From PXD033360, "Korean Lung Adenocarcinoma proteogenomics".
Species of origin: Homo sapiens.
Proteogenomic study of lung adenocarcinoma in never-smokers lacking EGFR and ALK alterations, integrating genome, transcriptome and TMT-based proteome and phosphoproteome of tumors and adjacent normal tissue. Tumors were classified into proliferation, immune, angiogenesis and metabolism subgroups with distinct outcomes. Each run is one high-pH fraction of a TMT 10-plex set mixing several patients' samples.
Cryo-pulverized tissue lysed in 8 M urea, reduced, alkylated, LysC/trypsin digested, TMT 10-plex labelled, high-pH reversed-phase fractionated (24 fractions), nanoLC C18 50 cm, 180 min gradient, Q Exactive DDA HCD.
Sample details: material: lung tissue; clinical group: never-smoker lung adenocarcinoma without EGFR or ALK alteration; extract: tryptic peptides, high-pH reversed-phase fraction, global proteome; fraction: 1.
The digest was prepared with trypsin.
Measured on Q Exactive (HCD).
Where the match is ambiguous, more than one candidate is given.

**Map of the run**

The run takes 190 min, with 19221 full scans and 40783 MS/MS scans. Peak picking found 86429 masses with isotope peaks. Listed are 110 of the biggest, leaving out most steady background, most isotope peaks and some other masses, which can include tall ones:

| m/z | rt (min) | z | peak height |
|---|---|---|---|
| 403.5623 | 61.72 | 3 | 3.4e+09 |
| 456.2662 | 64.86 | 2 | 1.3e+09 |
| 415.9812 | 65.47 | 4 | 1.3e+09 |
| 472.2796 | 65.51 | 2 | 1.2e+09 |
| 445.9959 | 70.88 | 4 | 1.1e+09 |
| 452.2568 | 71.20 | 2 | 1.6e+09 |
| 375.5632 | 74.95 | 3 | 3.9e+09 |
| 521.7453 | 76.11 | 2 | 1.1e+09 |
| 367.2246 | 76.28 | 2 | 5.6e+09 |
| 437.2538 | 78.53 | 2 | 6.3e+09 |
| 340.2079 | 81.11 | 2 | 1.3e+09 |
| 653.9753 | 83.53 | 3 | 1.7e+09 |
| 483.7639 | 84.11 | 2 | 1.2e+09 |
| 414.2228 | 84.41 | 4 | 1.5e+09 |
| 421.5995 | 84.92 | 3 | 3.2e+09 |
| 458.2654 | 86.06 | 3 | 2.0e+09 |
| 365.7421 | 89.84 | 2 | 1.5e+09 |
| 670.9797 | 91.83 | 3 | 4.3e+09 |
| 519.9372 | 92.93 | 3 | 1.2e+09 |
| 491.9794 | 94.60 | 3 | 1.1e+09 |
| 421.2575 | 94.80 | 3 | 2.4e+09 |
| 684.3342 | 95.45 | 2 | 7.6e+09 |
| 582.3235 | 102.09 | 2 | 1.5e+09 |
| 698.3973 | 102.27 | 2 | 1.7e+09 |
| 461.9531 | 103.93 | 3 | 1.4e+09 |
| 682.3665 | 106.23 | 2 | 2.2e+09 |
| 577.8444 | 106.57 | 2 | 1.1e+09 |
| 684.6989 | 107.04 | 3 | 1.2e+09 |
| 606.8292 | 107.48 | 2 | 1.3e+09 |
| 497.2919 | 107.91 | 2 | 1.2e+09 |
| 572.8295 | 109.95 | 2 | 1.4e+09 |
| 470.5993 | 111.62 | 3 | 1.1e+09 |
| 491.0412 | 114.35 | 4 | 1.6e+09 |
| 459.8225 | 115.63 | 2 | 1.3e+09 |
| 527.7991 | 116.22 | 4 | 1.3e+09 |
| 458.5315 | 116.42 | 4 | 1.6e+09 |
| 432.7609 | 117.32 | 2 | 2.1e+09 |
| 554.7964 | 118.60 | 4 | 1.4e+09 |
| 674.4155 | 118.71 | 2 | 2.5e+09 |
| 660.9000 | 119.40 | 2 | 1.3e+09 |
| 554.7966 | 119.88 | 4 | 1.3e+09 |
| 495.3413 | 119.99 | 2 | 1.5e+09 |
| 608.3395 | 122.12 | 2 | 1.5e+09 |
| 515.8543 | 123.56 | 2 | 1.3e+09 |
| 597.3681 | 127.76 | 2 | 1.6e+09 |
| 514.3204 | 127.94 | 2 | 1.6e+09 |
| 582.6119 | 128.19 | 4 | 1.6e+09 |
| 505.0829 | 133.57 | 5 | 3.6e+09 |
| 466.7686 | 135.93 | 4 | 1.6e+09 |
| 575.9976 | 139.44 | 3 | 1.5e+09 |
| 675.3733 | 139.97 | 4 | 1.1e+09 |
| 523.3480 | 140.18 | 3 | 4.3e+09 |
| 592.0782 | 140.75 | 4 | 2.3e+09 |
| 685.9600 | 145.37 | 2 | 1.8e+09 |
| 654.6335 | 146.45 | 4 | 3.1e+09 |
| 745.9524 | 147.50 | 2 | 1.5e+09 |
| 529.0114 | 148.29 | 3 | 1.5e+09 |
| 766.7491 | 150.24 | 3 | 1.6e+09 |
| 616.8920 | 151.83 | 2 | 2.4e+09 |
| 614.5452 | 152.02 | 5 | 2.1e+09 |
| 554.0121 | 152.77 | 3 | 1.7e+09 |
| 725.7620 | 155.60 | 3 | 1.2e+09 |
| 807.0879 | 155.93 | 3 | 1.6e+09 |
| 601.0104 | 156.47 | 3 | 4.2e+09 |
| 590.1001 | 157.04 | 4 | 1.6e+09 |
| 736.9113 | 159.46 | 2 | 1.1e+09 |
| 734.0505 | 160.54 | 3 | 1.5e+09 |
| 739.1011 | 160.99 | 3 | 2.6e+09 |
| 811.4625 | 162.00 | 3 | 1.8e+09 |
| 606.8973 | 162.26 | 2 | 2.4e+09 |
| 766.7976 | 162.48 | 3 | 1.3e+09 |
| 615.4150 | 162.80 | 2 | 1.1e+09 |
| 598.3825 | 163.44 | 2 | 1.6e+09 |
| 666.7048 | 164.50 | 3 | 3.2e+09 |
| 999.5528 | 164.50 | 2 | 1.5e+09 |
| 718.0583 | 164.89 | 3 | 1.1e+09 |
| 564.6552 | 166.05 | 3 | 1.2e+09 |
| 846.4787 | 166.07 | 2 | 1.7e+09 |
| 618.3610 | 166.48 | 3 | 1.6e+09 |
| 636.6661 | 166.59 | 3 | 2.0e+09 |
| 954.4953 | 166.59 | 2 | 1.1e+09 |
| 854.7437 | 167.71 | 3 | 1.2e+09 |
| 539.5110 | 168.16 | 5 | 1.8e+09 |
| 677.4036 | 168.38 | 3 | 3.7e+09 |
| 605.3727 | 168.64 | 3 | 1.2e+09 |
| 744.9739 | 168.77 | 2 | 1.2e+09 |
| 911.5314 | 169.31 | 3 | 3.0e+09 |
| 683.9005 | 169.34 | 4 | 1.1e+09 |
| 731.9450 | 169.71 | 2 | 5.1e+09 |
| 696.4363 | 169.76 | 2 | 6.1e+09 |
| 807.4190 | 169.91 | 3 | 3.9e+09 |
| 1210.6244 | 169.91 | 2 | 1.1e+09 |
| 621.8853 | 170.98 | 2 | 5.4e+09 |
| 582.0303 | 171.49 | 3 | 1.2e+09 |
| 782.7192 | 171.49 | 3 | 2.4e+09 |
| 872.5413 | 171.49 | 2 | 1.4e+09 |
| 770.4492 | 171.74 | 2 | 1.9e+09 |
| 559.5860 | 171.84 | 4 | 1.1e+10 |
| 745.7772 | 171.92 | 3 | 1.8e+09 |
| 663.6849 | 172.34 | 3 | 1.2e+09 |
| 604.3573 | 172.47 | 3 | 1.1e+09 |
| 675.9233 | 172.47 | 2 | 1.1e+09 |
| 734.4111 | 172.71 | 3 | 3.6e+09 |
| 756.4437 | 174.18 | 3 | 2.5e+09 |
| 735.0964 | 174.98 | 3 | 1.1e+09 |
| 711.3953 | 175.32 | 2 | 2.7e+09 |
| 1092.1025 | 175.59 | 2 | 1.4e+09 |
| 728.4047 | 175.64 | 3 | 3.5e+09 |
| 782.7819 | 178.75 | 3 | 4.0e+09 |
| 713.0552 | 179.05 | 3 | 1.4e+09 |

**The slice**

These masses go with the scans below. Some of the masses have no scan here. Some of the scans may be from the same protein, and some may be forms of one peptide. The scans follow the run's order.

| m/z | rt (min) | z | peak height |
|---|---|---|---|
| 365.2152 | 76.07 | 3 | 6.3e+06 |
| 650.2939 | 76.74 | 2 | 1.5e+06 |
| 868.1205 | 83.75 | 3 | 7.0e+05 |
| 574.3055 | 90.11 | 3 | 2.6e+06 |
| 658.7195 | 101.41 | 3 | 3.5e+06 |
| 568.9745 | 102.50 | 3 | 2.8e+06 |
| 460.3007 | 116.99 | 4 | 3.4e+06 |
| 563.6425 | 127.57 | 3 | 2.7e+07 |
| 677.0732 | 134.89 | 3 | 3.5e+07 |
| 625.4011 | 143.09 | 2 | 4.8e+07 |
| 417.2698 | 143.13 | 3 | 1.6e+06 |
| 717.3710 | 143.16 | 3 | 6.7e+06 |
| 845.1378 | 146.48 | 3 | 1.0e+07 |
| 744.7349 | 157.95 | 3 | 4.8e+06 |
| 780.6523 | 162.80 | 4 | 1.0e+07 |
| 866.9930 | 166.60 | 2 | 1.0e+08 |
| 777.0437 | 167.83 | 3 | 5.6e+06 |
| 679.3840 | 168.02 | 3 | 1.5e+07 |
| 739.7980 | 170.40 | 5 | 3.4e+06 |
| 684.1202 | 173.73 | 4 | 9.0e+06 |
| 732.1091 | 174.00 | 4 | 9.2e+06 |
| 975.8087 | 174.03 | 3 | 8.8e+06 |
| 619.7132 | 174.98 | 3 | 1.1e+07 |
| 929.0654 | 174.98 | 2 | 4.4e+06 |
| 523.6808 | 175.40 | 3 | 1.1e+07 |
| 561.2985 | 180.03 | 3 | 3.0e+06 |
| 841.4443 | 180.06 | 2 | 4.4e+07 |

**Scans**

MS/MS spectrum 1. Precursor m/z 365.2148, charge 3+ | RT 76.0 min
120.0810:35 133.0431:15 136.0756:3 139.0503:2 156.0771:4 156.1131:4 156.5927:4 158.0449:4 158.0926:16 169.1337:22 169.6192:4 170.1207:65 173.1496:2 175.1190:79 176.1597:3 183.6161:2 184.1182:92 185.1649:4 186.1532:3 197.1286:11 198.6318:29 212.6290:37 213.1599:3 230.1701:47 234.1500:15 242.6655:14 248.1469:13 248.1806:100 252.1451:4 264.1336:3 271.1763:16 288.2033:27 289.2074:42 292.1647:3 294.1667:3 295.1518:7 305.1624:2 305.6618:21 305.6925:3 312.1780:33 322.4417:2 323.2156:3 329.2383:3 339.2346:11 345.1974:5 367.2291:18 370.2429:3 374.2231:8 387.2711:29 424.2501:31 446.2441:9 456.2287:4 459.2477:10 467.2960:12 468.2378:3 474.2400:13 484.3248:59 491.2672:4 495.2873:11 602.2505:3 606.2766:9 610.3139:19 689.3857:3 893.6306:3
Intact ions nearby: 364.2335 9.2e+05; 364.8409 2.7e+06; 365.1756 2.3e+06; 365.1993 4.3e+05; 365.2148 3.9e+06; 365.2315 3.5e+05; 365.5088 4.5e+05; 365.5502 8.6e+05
Candidate: (+229.16)-HGADPVLR
How sure: 99%
Could also be: none
Protein: 2-5A-dependent ribonuclease (RNASEL, Q05823)
Assigned peaks: 175.1190 -> y(1); 288.2033 -> y(2); 387.2711 -> y(3); 484.3248 -> y(4); 242.6655 -> y(4)++; 367.2291 -> b(1); 184.1182 -> b(1)++; 424.2501 -> b(2); 212.6290 -> b(2)++; 495.2873 -> b(3); 248.1469 -> b(3)++; 610.3139 -> b(4); 305.6618 -> b(4)++; 158.0926 -> y(1)-NH3; 271.1763 -> y(2)-NH3; 370.2429 -> y(3)-NH3; 234.1500 -> y(4)-NH3++; 339.2346 -> a(1); 467.2960 -> a(3); 169.1337 -> int(PV-CO); 185.1649 -> int(VL-CO); 197.1286 -> int(PV); 213.1599 -> int(VL); 230.1701 -> tag ion

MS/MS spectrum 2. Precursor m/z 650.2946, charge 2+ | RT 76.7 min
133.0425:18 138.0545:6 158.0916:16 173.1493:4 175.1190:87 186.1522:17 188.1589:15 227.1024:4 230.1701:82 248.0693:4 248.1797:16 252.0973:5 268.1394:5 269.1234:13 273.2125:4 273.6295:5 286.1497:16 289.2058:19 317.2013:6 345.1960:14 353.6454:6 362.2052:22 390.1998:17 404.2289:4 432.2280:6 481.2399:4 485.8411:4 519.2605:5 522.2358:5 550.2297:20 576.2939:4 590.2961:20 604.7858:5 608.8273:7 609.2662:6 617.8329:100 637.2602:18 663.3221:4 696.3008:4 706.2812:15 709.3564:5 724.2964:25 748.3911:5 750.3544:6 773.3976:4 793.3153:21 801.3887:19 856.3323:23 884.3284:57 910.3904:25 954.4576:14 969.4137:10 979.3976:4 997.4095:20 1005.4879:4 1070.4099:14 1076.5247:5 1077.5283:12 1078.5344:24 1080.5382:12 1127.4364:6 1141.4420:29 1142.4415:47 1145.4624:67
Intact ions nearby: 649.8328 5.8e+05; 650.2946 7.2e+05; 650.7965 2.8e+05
Candidate: (+229.16)-C(+57.02)C(+57.02)SSC(+57.02)LQR
How sure: 99%
Could also be: none
Protein: IGF-like family receptor 1 (IGFLR1, Q9H665)
Assigned peaks: 175.1190 -> y(1); 576.2939 -> y(4); 663.3221 -> y(5); 750.3544 -> y(6); 910.3904 -> y(7); 390.1998 -> b(1); 550.2297 -> b(2); 637.2602 -> b(3); 724.2964 -> b(4); 884.3284 -> b(5); 997.4095 -> b(6); 158.0916 -> y(1)-NH3; 286.1497 -> y(2)-NH3; 706.2812 -> b(4)-H2O; 979.3976 -> b(6)-H2O; 362.2052 -> a(1); 522.2358 -> a(2); 609.2662 -> a(3); 696.3008 -> a(4); 856.3323 -> a(5); 969.4137 -> a(6); 133.0425 -> imm(C(cam)); 230.1701 -> tag ion
Likely also present: (+229.16)-DSSAPGGPPER/2 at m/z 649.83, with 432.2280 -> b(2); 519.2605 -> b(3); 590.2961 -> b(4); 801.3887 -> b(7); 954.4576 -> y(10)

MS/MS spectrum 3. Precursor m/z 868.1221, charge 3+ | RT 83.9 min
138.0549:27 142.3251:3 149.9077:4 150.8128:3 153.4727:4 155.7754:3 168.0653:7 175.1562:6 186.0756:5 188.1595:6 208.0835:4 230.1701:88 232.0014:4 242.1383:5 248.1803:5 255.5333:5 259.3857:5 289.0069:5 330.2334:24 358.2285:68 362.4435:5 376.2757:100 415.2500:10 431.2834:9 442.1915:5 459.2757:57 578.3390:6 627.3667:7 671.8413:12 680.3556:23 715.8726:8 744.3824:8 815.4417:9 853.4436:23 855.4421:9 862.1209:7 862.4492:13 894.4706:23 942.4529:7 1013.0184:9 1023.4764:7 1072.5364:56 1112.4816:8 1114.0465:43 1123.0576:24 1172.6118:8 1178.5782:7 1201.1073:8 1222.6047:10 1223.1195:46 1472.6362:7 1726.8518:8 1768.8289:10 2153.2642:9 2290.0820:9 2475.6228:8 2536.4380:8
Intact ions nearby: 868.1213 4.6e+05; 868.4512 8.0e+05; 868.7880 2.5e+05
Candidate: (+229.16)-QTPASTTQAGAPPRDTSQSDK(+229.16)
How sure: 99%
Could also be: none
Protein: Calpastatin (CAST, P20810)
Assigned peaks: 376.2757 -> y(1); 578.3390 -> y(3); 894.4706 -> y(6); 680.3556 -> y(10)++; 715.8726 -> y(11)++; 744.3824 -> y(12)++; 1072.5364 -> y(19)++; 1123.0576 -> y(20)++; 358.2285 -> b(1); 459.2757 -> b(2); 627.3667 -> b(4); 815.4417 -> b(6); 1172.6118 -> b(10); 1013.0184 -> b(18)++; 1114.0465 -> b(20)++; 671.8413 -> y(10)-NH3++; 330.2334 -> a(1); 431.2834 -> a(2); 862.1209 -> precursor-H2O+++; 862.4492 -> precursor-NH3+++; 230.1701 -> tag ion

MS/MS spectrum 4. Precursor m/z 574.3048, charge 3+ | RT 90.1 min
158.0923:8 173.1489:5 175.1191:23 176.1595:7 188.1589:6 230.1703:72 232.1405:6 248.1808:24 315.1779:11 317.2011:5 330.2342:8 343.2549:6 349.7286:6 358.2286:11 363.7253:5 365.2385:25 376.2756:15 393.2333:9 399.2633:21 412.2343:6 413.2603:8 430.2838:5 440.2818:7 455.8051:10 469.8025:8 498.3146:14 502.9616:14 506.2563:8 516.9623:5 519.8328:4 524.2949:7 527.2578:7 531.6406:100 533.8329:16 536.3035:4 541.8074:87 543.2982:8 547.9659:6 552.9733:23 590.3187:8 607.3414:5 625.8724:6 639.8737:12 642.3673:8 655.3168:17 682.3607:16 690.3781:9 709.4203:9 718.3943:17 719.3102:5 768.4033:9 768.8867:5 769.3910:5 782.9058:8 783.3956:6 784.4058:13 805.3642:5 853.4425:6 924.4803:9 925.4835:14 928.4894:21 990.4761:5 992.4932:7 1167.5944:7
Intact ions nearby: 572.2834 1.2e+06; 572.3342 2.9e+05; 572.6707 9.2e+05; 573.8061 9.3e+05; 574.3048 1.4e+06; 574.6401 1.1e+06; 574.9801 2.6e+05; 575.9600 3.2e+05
Candidate: (+229.16)-ARPATVLGAM(+15.99)EM(+15.99)GR
How sure: 90%
Could also be: none
Protein: Aldo-keto reductase family 7 member A3 (AKR7A3, O95154) (or a close relative)
Assigned peaks: 175.1191 -> y(1); 232.1405 -> y(2); 363.7253 -> b(5)++; 413.2603 -> b(6)++; 469.8025 -> b(7)++; 498.3146 -> b(8)++; 533.8329 -> b(9)++; 158.0923 -> y(1)-NH3; 315.1779 -> y(3)-CH4SO; 719.3102 -> y(7)-CH4SO; 440.2818 -> b(2)-NH3; 709.4203 -> b(5)-NH3; 552.9733 -> precursor-CH4SO+++; 230.1703 -> tag ion

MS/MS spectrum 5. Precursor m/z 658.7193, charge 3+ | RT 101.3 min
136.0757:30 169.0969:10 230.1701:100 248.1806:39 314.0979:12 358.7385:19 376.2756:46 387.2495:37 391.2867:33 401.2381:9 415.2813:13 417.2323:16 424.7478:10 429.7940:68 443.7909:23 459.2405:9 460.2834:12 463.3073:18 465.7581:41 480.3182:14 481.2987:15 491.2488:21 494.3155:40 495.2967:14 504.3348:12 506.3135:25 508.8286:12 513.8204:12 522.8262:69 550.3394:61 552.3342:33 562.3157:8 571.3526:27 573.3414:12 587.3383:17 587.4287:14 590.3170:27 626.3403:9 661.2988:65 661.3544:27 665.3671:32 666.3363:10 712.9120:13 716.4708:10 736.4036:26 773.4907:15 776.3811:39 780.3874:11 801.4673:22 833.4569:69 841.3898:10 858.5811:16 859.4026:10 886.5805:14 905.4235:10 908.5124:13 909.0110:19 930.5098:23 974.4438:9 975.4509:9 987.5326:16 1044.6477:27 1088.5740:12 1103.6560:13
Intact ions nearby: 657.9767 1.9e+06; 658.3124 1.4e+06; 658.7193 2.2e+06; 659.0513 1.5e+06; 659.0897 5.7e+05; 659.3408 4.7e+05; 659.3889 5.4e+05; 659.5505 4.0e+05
Candidate: (+229.16)-K(+229.16)EGITGPPADSSK(+229.16)
How sure: 99%
Could also be: none
Protein: Calpastatin (CAST, P20810)
Assigned peaks: 376.2756 -> y(1); 463.3073 -> y(2); 550.3394 -> y(3); 665.3671 -> y(4); 736.4036 -> y(5); 833.4569 -> y(6); 417.2323 -> y(6)++; 930.5098 -> y(7); 465.7581 -> y(7)++; 987.5326 -> y(8); 1088.5740 -> y(9); 587.4287 -> b(1); 716.4708 -> b(2); 358.7385 -> b(2)++; 773.4907 -> b(3); 387.2495 -> b(3)++; 886.5805 -> b(4); 443.7909 -> b(4)++; 494.3155 -> b(5)++; 1044.6477 -> b(6); 522.8262 -> b(6)++; 571.3526 -> b(7)++; 712.9120 -> b(10)++; 513.8204 -> b(6)-H2O++; 858.5811 -> a(4); 169.0969 -> int(PA); 230.1701 -> tag ion

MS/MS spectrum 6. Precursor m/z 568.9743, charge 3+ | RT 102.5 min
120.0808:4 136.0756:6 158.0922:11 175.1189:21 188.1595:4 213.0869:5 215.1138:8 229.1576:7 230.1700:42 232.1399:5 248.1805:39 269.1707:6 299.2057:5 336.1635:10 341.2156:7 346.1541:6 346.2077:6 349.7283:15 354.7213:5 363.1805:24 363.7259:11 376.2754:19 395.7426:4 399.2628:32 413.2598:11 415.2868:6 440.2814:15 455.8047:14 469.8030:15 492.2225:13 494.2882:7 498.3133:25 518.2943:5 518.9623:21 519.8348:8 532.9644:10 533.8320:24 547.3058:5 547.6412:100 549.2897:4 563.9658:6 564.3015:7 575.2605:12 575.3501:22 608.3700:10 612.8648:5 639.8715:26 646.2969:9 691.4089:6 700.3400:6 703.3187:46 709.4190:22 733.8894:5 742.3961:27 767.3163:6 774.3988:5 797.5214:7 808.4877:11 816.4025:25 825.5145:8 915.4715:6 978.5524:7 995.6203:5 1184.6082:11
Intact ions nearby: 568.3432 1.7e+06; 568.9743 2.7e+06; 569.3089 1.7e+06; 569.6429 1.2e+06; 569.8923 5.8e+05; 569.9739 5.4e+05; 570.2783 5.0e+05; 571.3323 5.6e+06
Compared with scan 4, this peptide measures about 15.99 Da lighter. Recurring here: that scan's b(5)++, b(6)++, b(7)++, b(8)++, b(9)++, y(1) and y(2).
Candidate: (+229.16)-ARPATVLGAM(+15.99)EMGR
How sure: 99%
Could also be: none
Protein: Aldo-keto reductase family 7 member A3 (AKR7A3, O95154) (or a close relative)
Assigned peaks: 175.1189 -> y(1); 232.1399 -> y(2); 363.1805 -> y(3); 492.2225 -> y(4); 767.3163 -> y(7); 229.1576 -> b(2)++; 363.7259 -> b(5)++; 825.5145 -> b(6); 413.2598 -> b(6)++; 469.8030 -> b(7)++; 995.6203 -> b(8); 498.3133 -> b(8)++; 533.8320 -> b(9)++; 158.0922 -> y(1)-NH3; 215.1138 -> y(2)-NH3; 346.1541 -> y(3)-NH3; 575.2605 -> y(5)-CH4SO; 646.2969 -> y(6)-CH4SO; 703.3187 -> y(7)-CH4SO; 816.4025 -> y(8)-CH4SO; 915.4715 -> y(9)-CH4SO; 1184.6082 -> y(12)-CH4SO; 440.2814 -> b(2)-NH3; 269.1707 -> b(3)-NH3++; 608.3700 -> b(4)-NH3; 709.4190 -> b(5)-NH3; 354.7213 -> b(5)-H2O++; 808.4877 -> b(6)-NH3; 797.5214 -> a(6); 547.6412 -> precursor-CH4SO+++; 341.2156 -> int(VLGA); 230.1700 -> tag ion

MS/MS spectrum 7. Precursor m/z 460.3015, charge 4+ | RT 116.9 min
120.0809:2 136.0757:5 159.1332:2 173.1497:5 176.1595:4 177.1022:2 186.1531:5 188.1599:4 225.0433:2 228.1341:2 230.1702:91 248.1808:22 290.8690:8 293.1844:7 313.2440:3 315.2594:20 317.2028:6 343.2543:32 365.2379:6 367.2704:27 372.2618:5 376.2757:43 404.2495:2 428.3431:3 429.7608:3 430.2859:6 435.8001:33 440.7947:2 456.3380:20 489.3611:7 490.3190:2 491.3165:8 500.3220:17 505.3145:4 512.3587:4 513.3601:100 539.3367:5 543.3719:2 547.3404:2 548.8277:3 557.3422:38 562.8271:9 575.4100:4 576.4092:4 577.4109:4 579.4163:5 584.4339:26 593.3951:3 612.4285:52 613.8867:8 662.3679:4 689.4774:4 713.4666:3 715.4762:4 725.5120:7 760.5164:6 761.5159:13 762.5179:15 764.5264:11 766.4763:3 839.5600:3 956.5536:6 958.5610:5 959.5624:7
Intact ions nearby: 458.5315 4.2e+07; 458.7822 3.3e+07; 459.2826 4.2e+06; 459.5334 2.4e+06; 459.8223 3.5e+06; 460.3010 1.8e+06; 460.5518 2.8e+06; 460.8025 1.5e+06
Candidate: (+229.16)-IIGVINEHK(+229.16)K(+229.16)
How sure: 99%
Could also be: none
Protein: ATP-dependent RNA helicase DHX29 (DHX29, Q7Z478)
Assigned peaks: 376.2757 -> y(1); 367.2704 -> y(2)++; 435.8001 -> y(3)++; 290.8690 -> y(3)+++; 500.3220 -> y(4)++; 557.3422 -> y(5)++; 613.8867 -> y(6)++; 343.2543 -> b(1); 456.3380 -> b(2); 513.3601 -> b(3); 612.4285 -> b(4); 725.5120 -> b(5); 839.5600 -> b(6); 491.3165 -> y(4)-H2O++; 548.8277 -> y(5)-NH3++; 315.2594 -> a(1); 428.3431 -> a(2); 584.4339 -> a(4); 228.1341 -> int(IN); 230.1702 -> tag ion

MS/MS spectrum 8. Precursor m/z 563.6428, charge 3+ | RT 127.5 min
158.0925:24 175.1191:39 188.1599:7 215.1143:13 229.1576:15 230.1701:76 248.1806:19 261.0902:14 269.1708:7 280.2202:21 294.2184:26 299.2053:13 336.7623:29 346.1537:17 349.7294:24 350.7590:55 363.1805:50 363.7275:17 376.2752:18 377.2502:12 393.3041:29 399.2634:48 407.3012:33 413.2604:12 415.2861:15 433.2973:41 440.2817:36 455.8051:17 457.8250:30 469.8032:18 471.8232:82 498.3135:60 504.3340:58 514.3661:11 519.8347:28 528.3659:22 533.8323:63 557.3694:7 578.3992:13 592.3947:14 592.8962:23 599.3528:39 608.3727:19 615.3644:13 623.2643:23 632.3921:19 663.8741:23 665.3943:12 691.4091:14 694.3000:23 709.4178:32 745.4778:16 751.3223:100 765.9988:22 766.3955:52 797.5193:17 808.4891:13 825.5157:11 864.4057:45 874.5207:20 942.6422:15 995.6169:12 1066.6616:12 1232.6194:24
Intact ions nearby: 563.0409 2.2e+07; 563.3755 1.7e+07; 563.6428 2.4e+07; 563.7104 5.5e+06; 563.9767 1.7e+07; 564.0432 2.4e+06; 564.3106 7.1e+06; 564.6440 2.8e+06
Compared with scan 6, the neutral mass is about 15.99 Da lighter. Recurring here: scan 6's b(6), b(6)++, b(7)++, b(8), b(8)++, b(9)++, y(1) and y(3). Shifted by that mass: that scan's y(7) to 751.3223.
Candidate: (+229.16)-ARPATVLGAMEMGR
How sure: 99%
Could also be: none
Protein: Aldo-keto reductase family 7 member A3 (AKR7A3, O95154) (or a close relative)
Assigned peaks: 175.1191 -> y(1); 363.1805 -> y(3); 623.2643 -> y(5); 694.3000 -> y(6); 751.3223 -> y(7); 864.4057 -> y(8); 1232.6194 -> y(12); 229.1576 -> b(2)++; 363.7275 -> b(5)++; 825.5157 -> b(6); 413.2604 -> b(6)++; 469.8032 -> b(7)++; 995.6169 -> b(8); 498.3135 -> b(8)++; 1066.6616 -> b(9); 533.8323 -> b(9)++; 599.3528 -> b(10)++; 663.8741 -> b(11)++; 158.0925 -> y(1)-NH3; 215.1143 -> y(2)-NH3; 346.1537 -> y(3)-NH3; 440.2817 -> b(2)-NH3; 269.1708 -> b(3)-NH3++; 608.3727 -> b(4)-NH3; 709.4178 -> b(5)-NH3; 808.4891 -> b(6)-NH3; 797.5193 -> a(6); 261.0902 -> int(ME); 230.1701 -> tag ion

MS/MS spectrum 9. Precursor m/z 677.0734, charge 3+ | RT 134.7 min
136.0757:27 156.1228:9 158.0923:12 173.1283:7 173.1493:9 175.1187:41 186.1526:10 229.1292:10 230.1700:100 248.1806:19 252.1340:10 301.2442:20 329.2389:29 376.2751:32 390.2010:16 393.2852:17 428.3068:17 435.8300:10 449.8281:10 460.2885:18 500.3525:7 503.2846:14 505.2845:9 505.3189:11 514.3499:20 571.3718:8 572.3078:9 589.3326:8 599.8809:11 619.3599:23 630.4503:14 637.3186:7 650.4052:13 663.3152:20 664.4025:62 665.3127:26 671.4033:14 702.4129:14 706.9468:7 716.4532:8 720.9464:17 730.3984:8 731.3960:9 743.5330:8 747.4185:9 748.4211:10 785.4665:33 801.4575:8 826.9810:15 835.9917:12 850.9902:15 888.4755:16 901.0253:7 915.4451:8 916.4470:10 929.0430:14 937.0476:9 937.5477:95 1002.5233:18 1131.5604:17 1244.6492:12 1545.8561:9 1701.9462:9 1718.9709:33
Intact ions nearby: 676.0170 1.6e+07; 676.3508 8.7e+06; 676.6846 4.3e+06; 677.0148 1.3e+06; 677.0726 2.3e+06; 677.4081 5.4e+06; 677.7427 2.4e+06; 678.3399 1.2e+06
Candidate: (+229.16)-VVK(+229.16)LENGEIETIAR
How sure: 99%
Could also be: none
Protein: Adipocyte plasma membrane-associated protein (APMAP, Q9HDC9)
Assigned peaks: 175.1187 -> y(1); 460.2885 -> y(4); 589.3326 -> y(5); 702.4129 -> y(6); 888.4755 -> y(8); 1002.5233 -> y(9); 1131.5604 -> y(10); 1244.6492 -> y(11); 801.4575 -> y(12)++; 850.9902 -> y(13)++; 329.2389 -> b(1); 428.3068 -> b(2); 393.2852 -> b(3)++; 449.8281 -> b(4)++; 514.3499 -> b(5)++; 571.3718 -> b(6)++; 599.8809 -> b(7)++; 664.4025 -> b(8)++; 720.9464 -> b(9)++; 785.4665 -> b(10)++; 835.9917 -> b(11)++; 158.0923 -> y(1)-NH3; 229.1292 -> y(2)-NH3; 572.3078 -> y(5)-NH3; 826.9810 -> b(11)-H2O++; 301.2442 -> a(1); 671.4033 -> precursor-NH3+++; 230.1700 -> tag ion

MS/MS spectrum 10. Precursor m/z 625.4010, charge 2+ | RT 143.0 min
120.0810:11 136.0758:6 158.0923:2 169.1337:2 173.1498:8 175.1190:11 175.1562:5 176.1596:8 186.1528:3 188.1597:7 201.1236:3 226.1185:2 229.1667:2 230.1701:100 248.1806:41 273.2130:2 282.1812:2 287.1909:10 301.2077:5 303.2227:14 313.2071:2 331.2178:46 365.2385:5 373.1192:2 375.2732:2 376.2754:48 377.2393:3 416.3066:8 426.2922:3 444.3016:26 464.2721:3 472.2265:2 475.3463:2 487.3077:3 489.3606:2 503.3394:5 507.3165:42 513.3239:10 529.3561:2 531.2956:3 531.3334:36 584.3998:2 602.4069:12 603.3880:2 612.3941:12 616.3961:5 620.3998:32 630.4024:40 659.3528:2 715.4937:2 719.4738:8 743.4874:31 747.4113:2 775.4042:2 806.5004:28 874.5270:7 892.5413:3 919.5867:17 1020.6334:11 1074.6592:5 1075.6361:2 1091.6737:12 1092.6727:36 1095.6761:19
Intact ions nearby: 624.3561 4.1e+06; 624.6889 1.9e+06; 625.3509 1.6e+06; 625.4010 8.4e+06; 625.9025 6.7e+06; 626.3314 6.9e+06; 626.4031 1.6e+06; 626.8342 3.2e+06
Candidate: (+229.16)-TISVIMK(+229.16)
How sure: 99%
Could also be: none
Protein: Sulfide:quinone oxidoreductase, mitochondrial (SQOR, Q9Y6N5)
Assigned peaks: 376.2754 -> y(1); 507.3165 -> y(2); 620.3998 -> y(3); 719.4738 -> y(4); 806.5004 -> y(5); 919.5867 -> y(6); 331.2178 -> b(1); 444.3016 -> b(2); 531.3334 -> b(3); 630.4024 -> b(4); 743.4874 -> b(5); 874.5270 -> b(6); 426.2922 -> b(2)-H2O; 513.3239 -> b(3)-H2O; 612.3941 -> b(4)-H2O; 303.2227 -> a(1); 416.3066 -> a(2); 503.3394 -> a(3); 602.4069 -> a(4); 715.4937 -> a(5); 616.3961 -> precursor-H2O++; 201.1236 -> int(IS); 230.1701 -> tag ion

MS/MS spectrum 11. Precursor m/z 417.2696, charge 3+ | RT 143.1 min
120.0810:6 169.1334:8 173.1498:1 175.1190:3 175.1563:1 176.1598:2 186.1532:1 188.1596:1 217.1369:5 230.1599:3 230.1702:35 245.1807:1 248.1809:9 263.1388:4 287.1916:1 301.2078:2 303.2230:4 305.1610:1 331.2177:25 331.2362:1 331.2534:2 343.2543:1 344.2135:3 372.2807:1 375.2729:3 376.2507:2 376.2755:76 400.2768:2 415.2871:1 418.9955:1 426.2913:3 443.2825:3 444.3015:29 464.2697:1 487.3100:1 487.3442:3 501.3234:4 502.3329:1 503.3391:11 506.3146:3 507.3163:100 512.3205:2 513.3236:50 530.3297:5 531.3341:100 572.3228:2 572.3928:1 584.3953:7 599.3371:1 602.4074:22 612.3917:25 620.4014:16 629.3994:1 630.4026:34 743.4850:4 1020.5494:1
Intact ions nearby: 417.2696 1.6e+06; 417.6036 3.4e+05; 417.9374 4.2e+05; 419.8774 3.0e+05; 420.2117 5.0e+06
The same neutral mass as scan 10, at another charge and at about the same time. The peaks in common include scan 10's b(1), b(2), b(3), b(4), b(5), y(1), y(2) and y(3).
Candidate: (+229.16)-TISVIMK(+229.16)
How sure: 99%
Could also be: none
Protein: Sulfide:quinone oxidoreductase, mitochondrial (SQOR, Q9Y6N5)
Assigned peaks: 376.2755 -> y(1); 507.3163 -> y(2); 620.4014 -> y(3); 331.2177 -> b(1); 444.3015 -> b(2); 531.3341 -> b(3); 630.4026 -> b(4); 743.4850 -> b(5); 426.2913 -> b(2)-H2O; 513.3236 -> b(3)-H2O; 612.3917 -> b(4)-H2O; 303.2230 -> a(1); 503.3391 -> a(3); 602.4074 -> a(4); 230.1702 -> tag ion

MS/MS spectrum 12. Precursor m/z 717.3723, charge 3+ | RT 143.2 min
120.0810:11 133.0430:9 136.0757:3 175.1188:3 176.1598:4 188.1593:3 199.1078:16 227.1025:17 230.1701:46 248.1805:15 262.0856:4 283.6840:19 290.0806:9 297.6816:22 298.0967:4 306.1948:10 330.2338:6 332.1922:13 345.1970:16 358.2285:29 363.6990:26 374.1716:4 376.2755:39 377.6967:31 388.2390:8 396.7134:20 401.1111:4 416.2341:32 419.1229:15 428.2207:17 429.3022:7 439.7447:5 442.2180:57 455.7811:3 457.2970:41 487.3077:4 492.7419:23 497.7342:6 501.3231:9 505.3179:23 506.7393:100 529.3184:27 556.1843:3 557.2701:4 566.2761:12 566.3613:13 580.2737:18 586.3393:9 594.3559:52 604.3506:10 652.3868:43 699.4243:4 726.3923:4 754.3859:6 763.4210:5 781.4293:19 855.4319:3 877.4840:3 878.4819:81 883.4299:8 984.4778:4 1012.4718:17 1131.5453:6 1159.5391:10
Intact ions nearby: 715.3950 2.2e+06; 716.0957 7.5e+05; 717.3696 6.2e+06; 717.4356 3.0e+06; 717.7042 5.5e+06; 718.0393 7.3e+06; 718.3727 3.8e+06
Candidate: (+229.16)-QVHC(+57.02)EEFIPEFEK(+229.16)
How sure: 99%
Could also be: none
Protein: Tubulin--tyrosine ligase-like protein 12 (TTLL12, Q14166)
Assigned peaks: 376.2755 -> y(1); 505.3179 -> y(2); 652.3868 -> y(3); 781.4293 -> y(4); 878.4819 -> y(5); 439.7447 -> y(5)++; 358.2285 -> b(1); 457.2970 -> b(2); 594.3559 -> b(3); 297.6816 -> b(3)++; 754.3859 -> b(4); 377.6967 -> b(4)++; 883.4299 -> b(5); 442.2180 -> b(5)++; 1012.4718 -> b(6); 506.7393 -> b(6)++; 1159.5391 -> b(7); 580.2737 -> b(7)++; 487.3077 -> y(2)-H2O; 763.4210 -> y(4)-H2O; 497.7342 -> b(6)-H2O++; 330.2338 -> a(1); 429.3022 -> a(2); 566.3613 -> a(3); 726.3923 -> a(4); 855.4319 -> a(5); 984.4778 -> a(6); 1131.5453 -> a(7); 199.1078 -> int(PE-CO); 227.1025 -> int(PE); 262.0856 -> int(C(+57.02)E-CO); 290.0806 -> int(C(+57.02)E); 298.0967 -> int(HC(+57.02)); 374.1716 -> int(PEF); 401.1111 -> int(C(+57.02)EE-H2O); 419.1229 -> int(C(+57.02)EE); 556.1843 -> int(HC(+57.02)EE); 120.0810 -> imm(F); 133.0430 -> imm(C(cam)); 230.1701 -> tag ion

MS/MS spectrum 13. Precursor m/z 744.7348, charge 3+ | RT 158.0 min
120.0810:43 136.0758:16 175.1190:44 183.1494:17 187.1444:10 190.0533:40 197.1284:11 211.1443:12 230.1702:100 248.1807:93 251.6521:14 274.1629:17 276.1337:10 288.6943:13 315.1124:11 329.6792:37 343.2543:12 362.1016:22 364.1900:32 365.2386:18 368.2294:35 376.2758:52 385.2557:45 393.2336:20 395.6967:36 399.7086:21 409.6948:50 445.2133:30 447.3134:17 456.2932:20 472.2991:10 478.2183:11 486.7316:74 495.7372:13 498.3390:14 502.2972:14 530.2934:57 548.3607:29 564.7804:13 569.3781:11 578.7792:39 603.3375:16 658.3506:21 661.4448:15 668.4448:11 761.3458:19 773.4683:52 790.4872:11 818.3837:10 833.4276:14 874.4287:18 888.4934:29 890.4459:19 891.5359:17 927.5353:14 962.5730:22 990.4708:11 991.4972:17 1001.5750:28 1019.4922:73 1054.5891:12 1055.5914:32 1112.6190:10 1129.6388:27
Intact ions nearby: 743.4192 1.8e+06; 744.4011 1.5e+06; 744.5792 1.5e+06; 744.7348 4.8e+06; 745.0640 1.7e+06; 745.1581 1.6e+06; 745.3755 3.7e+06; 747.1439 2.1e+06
Candidate: (+229.16)-YHQC(+57.02)ATIQLDFQLPIR
How sure: 99%
Could also be: none
Protein: Threonine--tRNA ligase 1, cytoplasmic (TARS1, P26639) (or a close relative)
Assigned peaks: 175.1190 -> y(1); 385.2557 -> y(3); 498.3390 -> y(4); 773.4683 -> y(6); 888.4934 -> y(7); 1001.5750 -> y(8); 1129.6388 -> y(9); 393.2336 -> b(1); 530.2934 -> b(2); 658.3506 -> b(3); 329.6792 -> b(3)++; 818.3837 -> b(4); 409.6948 -> b(4)++; 445.2133 -> b(5)++; 990.4708 -> b(6); 495.7372 -> b(6)++; 368.2294 -> y(3)-NH3; 1112.6190 -> y(9)-NH3; 486.7316 -> b(6)-H2O++; 365.2386 -> a(1); 502.2972 -> a(2); 183.1494 -> int(LP-CO); 211.1443 -> int(LP); 276.1337 -> int(FQ); 120.0810 -> imm(F); 136.0758 -> imm(Y); 230.1702 -> tag ion

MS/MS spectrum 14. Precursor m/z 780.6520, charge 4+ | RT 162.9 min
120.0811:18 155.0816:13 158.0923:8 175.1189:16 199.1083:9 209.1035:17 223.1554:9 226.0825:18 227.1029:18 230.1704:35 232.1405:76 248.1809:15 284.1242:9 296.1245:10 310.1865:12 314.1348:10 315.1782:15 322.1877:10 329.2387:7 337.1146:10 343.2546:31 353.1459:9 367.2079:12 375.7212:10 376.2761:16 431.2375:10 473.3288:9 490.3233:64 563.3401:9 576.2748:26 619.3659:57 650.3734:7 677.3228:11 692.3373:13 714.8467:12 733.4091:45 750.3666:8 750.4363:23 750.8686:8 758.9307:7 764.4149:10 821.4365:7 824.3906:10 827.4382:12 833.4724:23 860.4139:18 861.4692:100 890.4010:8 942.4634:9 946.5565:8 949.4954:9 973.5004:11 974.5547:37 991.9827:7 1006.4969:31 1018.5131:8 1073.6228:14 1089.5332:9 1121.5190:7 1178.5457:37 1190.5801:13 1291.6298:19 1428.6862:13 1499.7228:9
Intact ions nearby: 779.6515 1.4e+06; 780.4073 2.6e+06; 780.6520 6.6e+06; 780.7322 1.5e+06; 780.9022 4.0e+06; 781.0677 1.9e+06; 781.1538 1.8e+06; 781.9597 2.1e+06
Candidate: (+229.16)-LFENQLVGPESIAHIGDVM(+15.99)FTGTADGR
How sure: 90%
Could also be: none
Protein: Adipocyte plasma membrane-associated protein (APMAP, Q9HDC9)
Assigned peaks: 175.1189 -> y(1); 232.1405 -> y(2); 576.2748 -> y(6); 677.3228 -> y(7); 824.3906 -> y(8); 343.2546 -> b(1); 490.3233 -> b(2); 619.3659 -> b(3); 733.4091 -> b(4); 861.4692 -> b(5); 974.5547 -> b(6); 1073.6228 -> b(7); 158.0923 -> y(1)-NH3; 1006.4969 -> y(10)-CH4SO; 1121.5190 -> y(11)-CH4SO; 1178.5457 -> y(12)-CH4SO; 1291.6298 -> y(13)-CH4SO; 1428.6862 -> y(14)-CH4SO; 1499.7228 -> y(15)-CH4SO; 833.4724 -> a(5); 946.5565 -> a(6); 155.0816 -> int(GP); 199.1083 -> int(PE-CO); 209.1035 -> int(AH); 227.1029 -> int(PE); 284.1242 -> int(GPE); 296.1245 -> int(PES-H2O); 314.1348 -> int(PES); 322.1877 -> int(IAH); 120.0811 -> imm(F); 230.1704 -> tag ion

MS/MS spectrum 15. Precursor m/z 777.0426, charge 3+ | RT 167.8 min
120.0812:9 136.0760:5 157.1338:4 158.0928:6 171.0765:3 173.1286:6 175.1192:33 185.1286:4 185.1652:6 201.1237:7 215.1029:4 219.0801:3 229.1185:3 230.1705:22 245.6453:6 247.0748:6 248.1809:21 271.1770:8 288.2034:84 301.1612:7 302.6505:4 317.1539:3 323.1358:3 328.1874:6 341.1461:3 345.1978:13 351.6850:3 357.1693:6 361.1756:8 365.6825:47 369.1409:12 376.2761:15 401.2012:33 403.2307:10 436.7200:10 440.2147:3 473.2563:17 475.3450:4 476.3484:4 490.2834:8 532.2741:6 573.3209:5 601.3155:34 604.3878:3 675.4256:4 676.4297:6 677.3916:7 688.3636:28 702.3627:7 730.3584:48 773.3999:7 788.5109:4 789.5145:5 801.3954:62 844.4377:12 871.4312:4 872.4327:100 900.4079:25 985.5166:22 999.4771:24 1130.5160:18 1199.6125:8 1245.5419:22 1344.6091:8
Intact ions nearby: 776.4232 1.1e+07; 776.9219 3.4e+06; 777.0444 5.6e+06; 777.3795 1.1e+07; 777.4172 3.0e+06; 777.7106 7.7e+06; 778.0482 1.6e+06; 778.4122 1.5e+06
Candidate: (+229.16)-DQQEAALVDMVN(-17.03)DGVEDLR
How sure: 75%
Could also be: none
Protein: Glutathione S-transferase P (GSTP1, P09211), if the peptide is right
Assigned peaks: 175.1192 -> y(1); 288.2034 -> y(2); 403.2307 -> y(3); 532.2741 -> y(4); 688.3636 -> y(6); 900.4079 -> y(8); 999.4771 -> y(9); 1130.5160 -> y(10); 1245.5419 -> y(11); 1344.6091 -> y(12); 345.1978 -> b(1); 473.2563 -> b(2); 601.3155 -> b(3); 730.3584 -> b(4); 801.3954 -> b(5); 872.4327 -> b(6); 985.5166 -> b(7); 1199.6125 -> b(9); 158.0928 -> y(1)-NH3; 271.1770 -> y(2)-NH3; 573.3209 -> a(3); 702.3627 -> a(4); 773.3999 -> a(5); 844.4377 -> a(6); 157.1338 -> int(AL-CO); 185.1286 -> int(AL); 201.1237 -> int(VE-CO); 215.1029 -> int(VD); 219.0801 -> int(DM-CO); 229.1185 -> int(VE); 247.0748 -> int(DM); 328.1874 -> int(LVD); 369.1409 -> int(VN(-17.03)DG); 230.1705 -> tag ion

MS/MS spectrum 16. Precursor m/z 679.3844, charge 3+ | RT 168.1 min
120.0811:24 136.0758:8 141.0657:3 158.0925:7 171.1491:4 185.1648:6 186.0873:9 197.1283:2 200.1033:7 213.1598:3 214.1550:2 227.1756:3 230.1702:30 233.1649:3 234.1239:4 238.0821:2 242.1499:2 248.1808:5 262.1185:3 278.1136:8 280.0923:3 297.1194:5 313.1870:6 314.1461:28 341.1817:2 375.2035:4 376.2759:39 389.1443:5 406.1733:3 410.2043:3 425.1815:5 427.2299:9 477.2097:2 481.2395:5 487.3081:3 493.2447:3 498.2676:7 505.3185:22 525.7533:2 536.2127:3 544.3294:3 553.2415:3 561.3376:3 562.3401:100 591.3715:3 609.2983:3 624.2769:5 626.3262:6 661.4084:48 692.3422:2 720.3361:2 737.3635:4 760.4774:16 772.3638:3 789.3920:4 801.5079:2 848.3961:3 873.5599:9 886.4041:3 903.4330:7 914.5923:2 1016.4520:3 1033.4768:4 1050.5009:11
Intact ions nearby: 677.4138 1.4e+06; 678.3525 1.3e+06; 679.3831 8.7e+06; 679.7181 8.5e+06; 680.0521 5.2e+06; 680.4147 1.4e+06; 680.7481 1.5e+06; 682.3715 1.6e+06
Candidate: NAQLAQYNFILVVGEK(+229.16)
How sure: 99%
Could also be: none
Protein: Threonine--tRNA ligase 1, cytoplasmic (TARS1, P26639) (or a close relative)
Assigned peaks: 376.2759 -> y(1); 505.3185 -> y(2); 562.3401 -> y(3); 661.4084 -> y(4); 760.4774 -> y(5); 873.5599 -> y(6); 186.0873 -> b(2); 314.1461 -> b(3); 427.2299 -> b(4); 498.2676 -> b(5); 626.3262 -> b(6); 789.3920 -> b(7); 903.4330 -> b(8); 1050.5009 -> b(9); 487.3081 -> y(2)-H2O; 544.3294 -> y(3)-H2O; 297.1194 -> b(3)-NH3; 410.2043 -> b(4)-NH3; 481.2395 -> b(5)-NH3; 609.2983 -> b(6)-NH3; 772.3638 -> b(7)-NH3; 886.4041 -> b(8)-NH3; 1033.4768 -> b(9)-NH3; 158.0925 -> a(2); 185.1648 -> int(LV-CO); 200.1033 -> int(AQ); 213.1598 -> int(LV); 214.1550 -> int(QL-CO); 227.1756 -> int(IL); 234.1239 -> int(NF-CO); 242.1499 -> int(QL); 262.1185 -> int(NF); 278.1136 -> int(YN); 313.1870 -> int(AQL); 375.2035 -> int(NFI); 406.1733 -> int(QYN); 425.1815 -> int(YNF); 477.2097 -> int(AQYN); 553.2415 -> int(QYNF); 120.0811 -> imm(F); 136.0758 -> imm(Y); 230.1702 -> tag ion

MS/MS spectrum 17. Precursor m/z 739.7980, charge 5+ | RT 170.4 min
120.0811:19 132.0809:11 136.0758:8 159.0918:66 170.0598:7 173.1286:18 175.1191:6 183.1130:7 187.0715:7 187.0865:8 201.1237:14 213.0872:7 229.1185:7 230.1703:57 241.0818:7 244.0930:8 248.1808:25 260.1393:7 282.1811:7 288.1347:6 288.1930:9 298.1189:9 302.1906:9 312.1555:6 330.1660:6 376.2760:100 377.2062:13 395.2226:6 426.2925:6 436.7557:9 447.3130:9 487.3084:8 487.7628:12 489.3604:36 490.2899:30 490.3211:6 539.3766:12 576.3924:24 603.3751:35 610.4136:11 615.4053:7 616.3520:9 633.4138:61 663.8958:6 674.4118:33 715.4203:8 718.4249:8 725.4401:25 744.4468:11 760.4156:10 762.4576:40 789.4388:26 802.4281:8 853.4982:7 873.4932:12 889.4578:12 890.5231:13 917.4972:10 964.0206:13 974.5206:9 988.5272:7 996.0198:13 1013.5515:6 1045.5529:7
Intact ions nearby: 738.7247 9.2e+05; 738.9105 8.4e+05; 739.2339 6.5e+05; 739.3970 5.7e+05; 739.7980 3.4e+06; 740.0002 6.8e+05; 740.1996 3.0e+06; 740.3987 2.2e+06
Candidate: (+229.16)-M(+15.99)LLADQGQSWK(+229.16)EEVVTVETWQEGSLK(+229.16)
How sure: 99%
Could also be: none
Protein: Glutathione S-transferase P (GSTP1, P09211)
Assigned peaks: 376.2760 -> y(1); 489.3604 -> y(2); 576.3924 -> y(3); 633.4138 -> y(4); 762.4576 -> y(5); 890.5231 -> y(6); 377.2062 -> b(1); 490.2899 -> b(2); 603.3751 -> b(3); 674.4118 -> b(4); 789.4388 -> b(5); 917.4972 -> b(6); 974.5206 -> b(7); 996.0198 -> b(13)++; 1045.5529 -> b(14)++; 615.4053 -> y(4)-H2O; 744.4468 -> y(5)-H2O; 873.4932 -> y(6)-NH3; 436.7557 -> y(6)-H2O++; 426.2925 -> b(2)-CH4SO; 539.3766 -> b(3)-CH4SO; 610.4136 -> b(4)-CH4SO; 725.4401 -> b(5)-CH4SO; 853.4982 -> b(6)-CH4SO; 173.1286 -> int(VT-CO); 183.1130 -> int(VT-H2O); 187.0715 -> int(AD); 201.1237 -> int(VT); 229.1185 -> int(EV); 244.0930 -> int(DQ); 260.1393 -> int(TW-CO); 288.1347 -> int(TW); 312.1555 -> int(TVE-H2O); 330.1660 -> int(TVE); 487.3084 -> int(K(+229.16)E); 616.3520 -> int(K(+229.16)EE); 715.4203 -> int(K(+229.16)EEV); 760.4156 -> int(SWK(+229.16)E); 802.4281 -> int(WK(+229.16)EE); 159.0918 -> imm(W); 230.1703 -> tag ion

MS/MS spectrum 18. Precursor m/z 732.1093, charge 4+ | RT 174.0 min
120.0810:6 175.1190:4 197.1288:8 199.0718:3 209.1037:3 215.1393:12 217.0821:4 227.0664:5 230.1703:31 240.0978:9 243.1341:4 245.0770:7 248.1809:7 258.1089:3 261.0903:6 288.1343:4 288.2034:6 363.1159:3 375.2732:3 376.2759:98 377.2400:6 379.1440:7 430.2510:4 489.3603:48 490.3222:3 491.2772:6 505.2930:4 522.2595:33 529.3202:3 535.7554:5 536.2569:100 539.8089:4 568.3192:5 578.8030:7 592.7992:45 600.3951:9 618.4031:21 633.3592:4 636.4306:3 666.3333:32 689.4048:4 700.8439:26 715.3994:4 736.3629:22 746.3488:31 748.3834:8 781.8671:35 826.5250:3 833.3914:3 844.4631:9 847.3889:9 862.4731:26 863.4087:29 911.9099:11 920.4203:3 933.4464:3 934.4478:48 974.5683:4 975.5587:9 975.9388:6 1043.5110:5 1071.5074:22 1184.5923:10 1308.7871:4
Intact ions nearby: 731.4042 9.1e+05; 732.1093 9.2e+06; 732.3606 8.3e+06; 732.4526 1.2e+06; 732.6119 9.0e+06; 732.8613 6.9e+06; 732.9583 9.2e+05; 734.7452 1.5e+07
Candidate: (+229.16)-FQQDDAHIFC(+57.02)AMEQIEDEIK(+229.16)
How sure: 99%
Could also be: none
Protein: Threonine--tRNA ligase 1, cytoplasmic (TARS1, P26639)
Assigned peaks: 376.2759 -> y(1); 489.3603 -> y(2); 618.4031 -> y(3); 862.4731 -> y(5); 975.5587 -> y(6); 377.2400 -> b(1); 505.2930 -> b(2); 633.3592 -> b(3); 748.3834 -> b(4); 863.4087 -> b(5); 934.4478 -> b(6); 1071.5074 -> b(7); 536.2569 -> b(7)++; 1184.5923 -> b(8); 592.7992 -> b(8)++; 666.3333 -> b(9)++; 746.3488 -> b(10)++; 781.8671 -> b(11)++; 847.3889 -> b(12)++; 911.9099 -> b(13)++; 975.9388 -> b(14)++; 600.3951 -> y(3)-H2O; 844.4631 -> y(5)-H2O; 1043.5110 -> a(7); 209.1037 -> int(AH); 215.1393 -> int(IE-CO); 217.0821 -> int(ED-CO); 227.0664 -> int(ED-H2O); 240.0978 -> int(EQ-H2O); 243.1341 -> int(IE); 245.0770 -> int(ED); 258.1089 -> int(EQ); 261.0903 -> int(ME); 363.1159 -> int(C(+57.02)AM); 379.1440 -> int(FC(+57.02)A); 120.0810 -> imm(F); 230.1703 -> tag ion

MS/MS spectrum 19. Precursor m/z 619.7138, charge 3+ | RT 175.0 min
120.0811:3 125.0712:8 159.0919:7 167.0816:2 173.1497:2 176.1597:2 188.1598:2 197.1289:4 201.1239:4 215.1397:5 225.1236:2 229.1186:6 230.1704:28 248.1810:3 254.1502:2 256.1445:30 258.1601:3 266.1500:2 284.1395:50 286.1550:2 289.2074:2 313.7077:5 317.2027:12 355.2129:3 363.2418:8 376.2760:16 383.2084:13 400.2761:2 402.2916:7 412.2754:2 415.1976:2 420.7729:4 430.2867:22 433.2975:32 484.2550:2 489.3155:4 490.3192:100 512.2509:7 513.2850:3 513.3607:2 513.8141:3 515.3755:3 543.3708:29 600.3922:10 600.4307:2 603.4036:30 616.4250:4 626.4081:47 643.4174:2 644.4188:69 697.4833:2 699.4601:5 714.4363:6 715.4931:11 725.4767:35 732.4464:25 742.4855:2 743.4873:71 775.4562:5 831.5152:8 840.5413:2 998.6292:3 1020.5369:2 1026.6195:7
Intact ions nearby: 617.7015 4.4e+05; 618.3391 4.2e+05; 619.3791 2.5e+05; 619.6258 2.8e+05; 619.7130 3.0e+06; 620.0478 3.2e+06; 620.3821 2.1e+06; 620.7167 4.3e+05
Candidate: (+229.16)-SILTVPWVELGGK(+229.16)
How sure: 99%
Could also be: none
Protein: Oxysterol-binding protein-related protein 11 (OSBPL11, Q9BXB4)
Assigned peaks: 376.2760 -> y(1); 433.2975 -> y(2); 490.3192 -> y(3); 603.4036 -> y(4); 732.4464 -> y(5); 831.5152 -> y(6); 317.2027 -> b(1); 430.2867 -> b(2); 543.3708 -> b(3); 644.4188 -> b(4); 743.4873 -> b(5); 840.5413 -> b(6); 1026.6195 -> b(7); 412.2754 -> b(2)-H2O; 626.4081 -> b(4)-H2O; 725.4767 -> b(5)-H2O; 289.2074 -> a(1); 402.2916 -> a(2); 515.3755 -> a(3); 616.4250 -> a(4); 715.4931 -> a(5); 998.6292 -> a(7); 197.1289 -> int(VP); 201.1239 -> int(TV); 215.1397 -> int(LT); 229.1186 -> int(VE); 256.1445 -> int(PW-CO); 258.1601 -> int(WV-CO); 284.1395 -> int(PW); 286.1550 -> int(WV); 383.2084 -> int(VPW); 415.1976 -> int(WVE); 484.2550 -> int(TVPW); 512.2509 -> int(PWVE); 159.0919 -> imm(W); 230.1704 -> tag ion

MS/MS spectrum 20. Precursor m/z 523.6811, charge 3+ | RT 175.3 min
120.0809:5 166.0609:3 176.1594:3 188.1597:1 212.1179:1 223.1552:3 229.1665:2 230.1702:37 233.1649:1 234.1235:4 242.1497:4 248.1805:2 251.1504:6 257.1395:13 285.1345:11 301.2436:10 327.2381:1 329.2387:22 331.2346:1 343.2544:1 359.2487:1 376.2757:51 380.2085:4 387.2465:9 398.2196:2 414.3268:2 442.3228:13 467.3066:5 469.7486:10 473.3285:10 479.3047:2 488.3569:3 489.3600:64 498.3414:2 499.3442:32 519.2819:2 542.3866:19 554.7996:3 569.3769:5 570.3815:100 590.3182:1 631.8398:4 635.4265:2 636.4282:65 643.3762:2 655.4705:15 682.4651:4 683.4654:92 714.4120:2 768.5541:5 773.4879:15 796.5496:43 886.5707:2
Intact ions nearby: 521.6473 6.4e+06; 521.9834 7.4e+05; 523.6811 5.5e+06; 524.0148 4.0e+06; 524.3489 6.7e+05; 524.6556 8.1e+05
Candidate: (+229.16)-VLGALLHFLK(+229.16)
How sure: 99%
Could also be: none
Protein: Protein 4.2 (EPB42, P16452)
Assigned peaks: 376.2757 -> y(1); 489.3600 -> y(2); 636.4282 -> y(3); 773.4879 -> y(4); 387.2465 -> y(4)++; 886.5707 -> y(5); 329.2387 -> b(1); 442.3228 -> b(2); 499.3442 -> b(3); 570.3815 -> b(4); 683.4654 -> b(5); 796.5496 -> b(6); 467.3066 -> b(7)++; 359.2487 -> y(1)-NH3; 301.2436 -> a(1); 414.3268 -> a(2); 542.3866 -> a(4); 655.4705 -> a(5); 768.5541 -> a(6); 223.1552 -> int(LH-CO); 242.1497 -> int(LGA); 251.1504 -> int(LH); 257.1395 -> int(HF-CO); 285.1345 -> int(HF); 398.2196 -> int(LHF); 120.0809 -> imm(F); 230.1702 -> tag ion

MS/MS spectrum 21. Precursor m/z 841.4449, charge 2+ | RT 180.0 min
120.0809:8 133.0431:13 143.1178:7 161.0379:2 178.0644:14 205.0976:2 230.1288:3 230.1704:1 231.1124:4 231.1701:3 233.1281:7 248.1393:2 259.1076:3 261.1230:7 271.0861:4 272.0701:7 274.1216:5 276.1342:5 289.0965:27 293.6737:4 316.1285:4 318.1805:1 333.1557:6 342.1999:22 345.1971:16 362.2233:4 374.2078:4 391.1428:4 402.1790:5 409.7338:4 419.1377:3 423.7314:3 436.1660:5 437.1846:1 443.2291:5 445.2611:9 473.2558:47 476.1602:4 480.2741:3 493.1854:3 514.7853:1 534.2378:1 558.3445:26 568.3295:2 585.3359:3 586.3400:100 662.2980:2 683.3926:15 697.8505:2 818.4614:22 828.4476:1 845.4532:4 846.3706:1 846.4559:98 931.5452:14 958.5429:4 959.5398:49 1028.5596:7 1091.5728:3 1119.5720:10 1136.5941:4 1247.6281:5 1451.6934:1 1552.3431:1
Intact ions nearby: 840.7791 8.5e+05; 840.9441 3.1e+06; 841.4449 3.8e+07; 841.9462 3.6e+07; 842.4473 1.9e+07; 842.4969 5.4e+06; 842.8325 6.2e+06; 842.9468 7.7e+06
Candidate: (+229.16)-DQLPYIC(+57.02)QFGIV
How sure: 99%
Could also be: none
Protein: Tetranectin (CLEC3B, P05452)
Assigned peaks: 231.1701 -> y(2); 345.1971 -> b(1); 473.2558 -> b(2); 586.3400 -> b(3); 683.3926 -> b(4); 846.4559 -> b(5); 959.5398 -> b(6); 1119.5720 -> b(7); 1247.6281 -> b(8); 568.3295 -> b(3)-H2O; 828.4476 -> b(5)-H2O; 445.2611 -> a(2); 558.3445 -> a(3); 818.4614 -> a(5); 931.5452 -> a(6); 1091.5728 -> a(7); 205.0976 -> int(FG); 233.1281 -> int(PY-CO); 248.1393 -> int(QF-CO); 261.1230 -> int(PY); 274.1216 -> int(IC(+57.02)); 276.1342 -> int(QF); 289.0965 -> int(C(+57.02)Q); 318.1805 -> int(FGI); 333.1557 -> int(QFG); 374.2078 -> int(LPY); 402.1790 -> int(IC(+57.02)Q); 436.1660 -> int(C(+57.02)QF); 437.1846 -> int(YIC(+57.02)); 493.1854 -> int(C(+57.02)QFG); 534.2378 -> int(PYIC(+57.02)); 662.2980 -> int(PYIC(+57.02)Q); 120.0809 -> imm(F); 133.0431 -> imm(C(cam)); 230.1704 -> tag ion

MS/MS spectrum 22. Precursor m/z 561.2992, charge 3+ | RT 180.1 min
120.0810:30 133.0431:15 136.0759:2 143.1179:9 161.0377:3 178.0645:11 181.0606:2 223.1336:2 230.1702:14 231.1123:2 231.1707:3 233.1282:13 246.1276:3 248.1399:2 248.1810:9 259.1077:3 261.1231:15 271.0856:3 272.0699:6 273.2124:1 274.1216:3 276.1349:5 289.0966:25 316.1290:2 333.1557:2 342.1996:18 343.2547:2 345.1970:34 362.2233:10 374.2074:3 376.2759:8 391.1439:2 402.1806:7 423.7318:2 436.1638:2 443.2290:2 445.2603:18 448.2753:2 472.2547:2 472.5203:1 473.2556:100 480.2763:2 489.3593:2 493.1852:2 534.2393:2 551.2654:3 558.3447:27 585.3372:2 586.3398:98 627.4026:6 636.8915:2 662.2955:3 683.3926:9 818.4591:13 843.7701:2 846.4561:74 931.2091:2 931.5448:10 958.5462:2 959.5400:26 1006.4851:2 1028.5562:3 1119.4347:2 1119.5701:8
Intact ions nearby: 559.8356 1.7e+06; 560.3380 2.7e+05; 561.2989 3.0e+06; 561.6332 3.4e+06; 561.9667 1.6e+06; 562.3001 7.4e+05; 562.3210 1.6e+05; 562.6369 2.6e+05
The same neutral mass as scan 21, at another charge and at about the same time. Recurring here: scan 21's b(1), b(2), b(3), b(4), b(5), b(6), b(7) and y(2).
Candidate: (+229.16)-DQLPYIC(+57.02)QFGIV
How sure: 99%
Could also be: none
Protein: Tetranectin (CLEC3B, P05452)
Assigned peaks: 231.1707 -> y(2); 345.1970 -> b(1); 473.2556 -> b(2); 586.3398 -> b(3); 683.3926 -> b(4); 846.4561 -> b(5); 959.5400 -> b(6); 1119.5701 -> b(7); 445.2603 -> a(2); 558.3447 -> a(3); 818.4591 -> a(5); 931.5448 -> a(6); 233.1282 -> int(PY-CO); 246.1276 -> int(IC(+57.02)-CO); 248.1399 -> int(QF-CO); 261.1231 -> int(PY); 274.1216 -> int(IC(+57.02)); 276.1349 -> int(QF); 289.0966 -> int(C(+57.02)Q); 333.1557 -> int(QFG); 374.2074 -> int(LPY); 402.1806 -> int(IC(+57.02)Q); 436.1638 -> int(C(+57.02)QF); 493.1852 -> int(C(+57.02)QFG); 534.2393 -> int(PYIC(+57.02)); 662.2955 -> int(PYIC(+57.02)Q); 120.0810 -> imm(F); 133.0431 -> imm(C(cam)); 136.0759 -> imm(Y); 230.1702 -> tag ion

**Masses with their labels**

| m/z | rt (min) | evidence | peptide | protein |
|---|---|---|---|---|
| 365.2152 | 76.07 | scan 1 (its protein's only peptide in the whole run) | (+229.16)-HGADPVLR | RNASEL (rests on one peptide) |
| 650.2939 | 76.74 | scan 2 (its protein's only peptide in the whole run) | (+229.16)-C(+57.02)C(+57.02)SSC(+57.02)LQR | IGFLR1 (rests on one peptide) |
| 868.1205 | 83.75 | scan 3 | (+229.16)-QTPASTTQAGAPPRDTSQSDK(+229.16) | CAST |
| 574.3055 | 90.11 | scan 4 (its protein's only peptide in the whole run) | (+229.16)-ARPATVLGAM(+15.99)EM(+15.99)GR | AKR7A3 (or a close relative) (rests on one peptide) |
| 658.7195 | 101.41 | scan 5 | (+229.16)-K(+229.16)EGITGPPADSSK(+229.16) | CAST |
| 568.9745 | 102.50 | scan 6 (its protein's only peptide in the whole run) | (+229.16)-ARPATVLGAM(+15.99)EMGR | AKR7A3 (or a close relative) (rests on one peptide) |
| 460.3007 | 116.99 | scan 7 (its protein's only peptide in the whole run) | (+229.16)-IIGVINEHK(+229.16)K(+229.16) | DHX29 (rests on one peptide) |
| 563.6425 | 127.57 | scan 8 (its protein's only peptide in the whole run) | (+229.16)-ARPATVLGAMEMGR | AKR7A3 (or a close relative) (rests on one peptide) |
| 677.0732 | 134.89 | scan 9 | (+229.16)-VVK(+229.16)LENGEIETIAR | APMAP |
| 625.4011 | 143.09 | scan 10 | (+229.16)-TISVIMK(+229.16) | SQOR |
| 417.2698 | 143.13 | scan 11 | (+229.16)-TISVIMK(+229.16) | SQOR |
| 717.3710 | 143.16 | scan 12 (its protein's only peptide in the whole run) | (+229.16)-QVHC(+57.02)EEFIPEFEK(+229.16) | TTLL12 (rests on one peptide) |
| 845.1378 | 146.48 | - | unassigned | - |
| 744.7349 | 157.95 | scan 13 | (+229.16)-YHQC(+57.02)ATIQLDFQLPIR | TARS1 (or a close relative) |
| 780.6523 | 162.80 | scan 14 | (+229.16)-LFENQLVGPESIAHIGDVM(+15.99)FTGTADGR | APMAP |
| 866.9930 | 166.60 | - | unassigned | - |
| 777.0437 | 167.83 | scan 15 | (+229.16)-DQQEAALVDMVN(-17.03)DGVEDLR (uncertain) | GSTP1, if the peptide is right |
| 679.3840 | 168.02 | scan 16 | NAQLAQYNFILVVGEK(+229.16) | TARS1 (or a close relative) |
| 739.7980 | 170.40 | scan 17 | (+229.16)-M(+15.99)LLADQGQSWK(+229.16)EEVVTVETWQEGSLK(+229.16) | GSTP1 |
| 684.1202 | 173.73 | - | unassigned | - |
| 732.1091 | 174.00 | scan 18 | (+229.16)-FQQDDAHIFC(+57.02)AMEQIEDEIK(+229.16) | TARS1 |
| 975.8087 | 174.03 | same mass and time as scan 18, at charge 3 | (+229.16)-FQQDDAHIFC(+57.02)AMEQIEDEIK(+229.16) | TARS1 |
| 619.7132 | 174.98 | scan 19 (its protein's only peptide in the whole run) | (+229.16)-SILTVPWVELGGK(+229.16) | OSBPL11 (rests on one peptide) |
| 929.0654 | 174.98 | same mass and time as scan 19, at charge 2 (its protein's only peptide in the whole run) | (+229.16)-SILTVPWVELGGK(+229.16) | OSBPL11 (rests on one peptide) |
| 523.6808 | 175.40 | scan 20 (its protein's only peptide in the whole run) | (+229.16)-VLGALLHFLK(+229.16) | EPB42 (rests on one peptide) |
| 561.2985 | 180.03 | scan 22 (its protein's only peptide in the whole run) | (+229.16)-DQLPYIC(+57.02)QFGIV | CLEC3B (rests on one peptide) |
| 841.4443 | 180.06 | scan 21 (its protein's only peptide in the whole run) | (+229.16)-DQLPYIC(+57.02)QFGIV | CLEC3B (rests on one peptide) |

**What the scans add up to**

- Scans 3 and 5: 2 peptides of Calpastatin (CAST, P20810). These scans cover residues 212-224 and 545-565 of its 708 residues.
- Scans 9 and 14: 2 peptides of Adipocyte plasma membrane-associated protein (APMAP, Q9HDC9). These scans cover residues 94-134 of its 416 residues.
- Scans 13, 16 and 18: 3 peptides of Threonine--tRNA ligase 1, cytoplasmic (TARS1, P26639). These scans cover residues 458-477, 555-570 and 664-679 of its 723 residues. 2 of the peptides could also come from a close relative.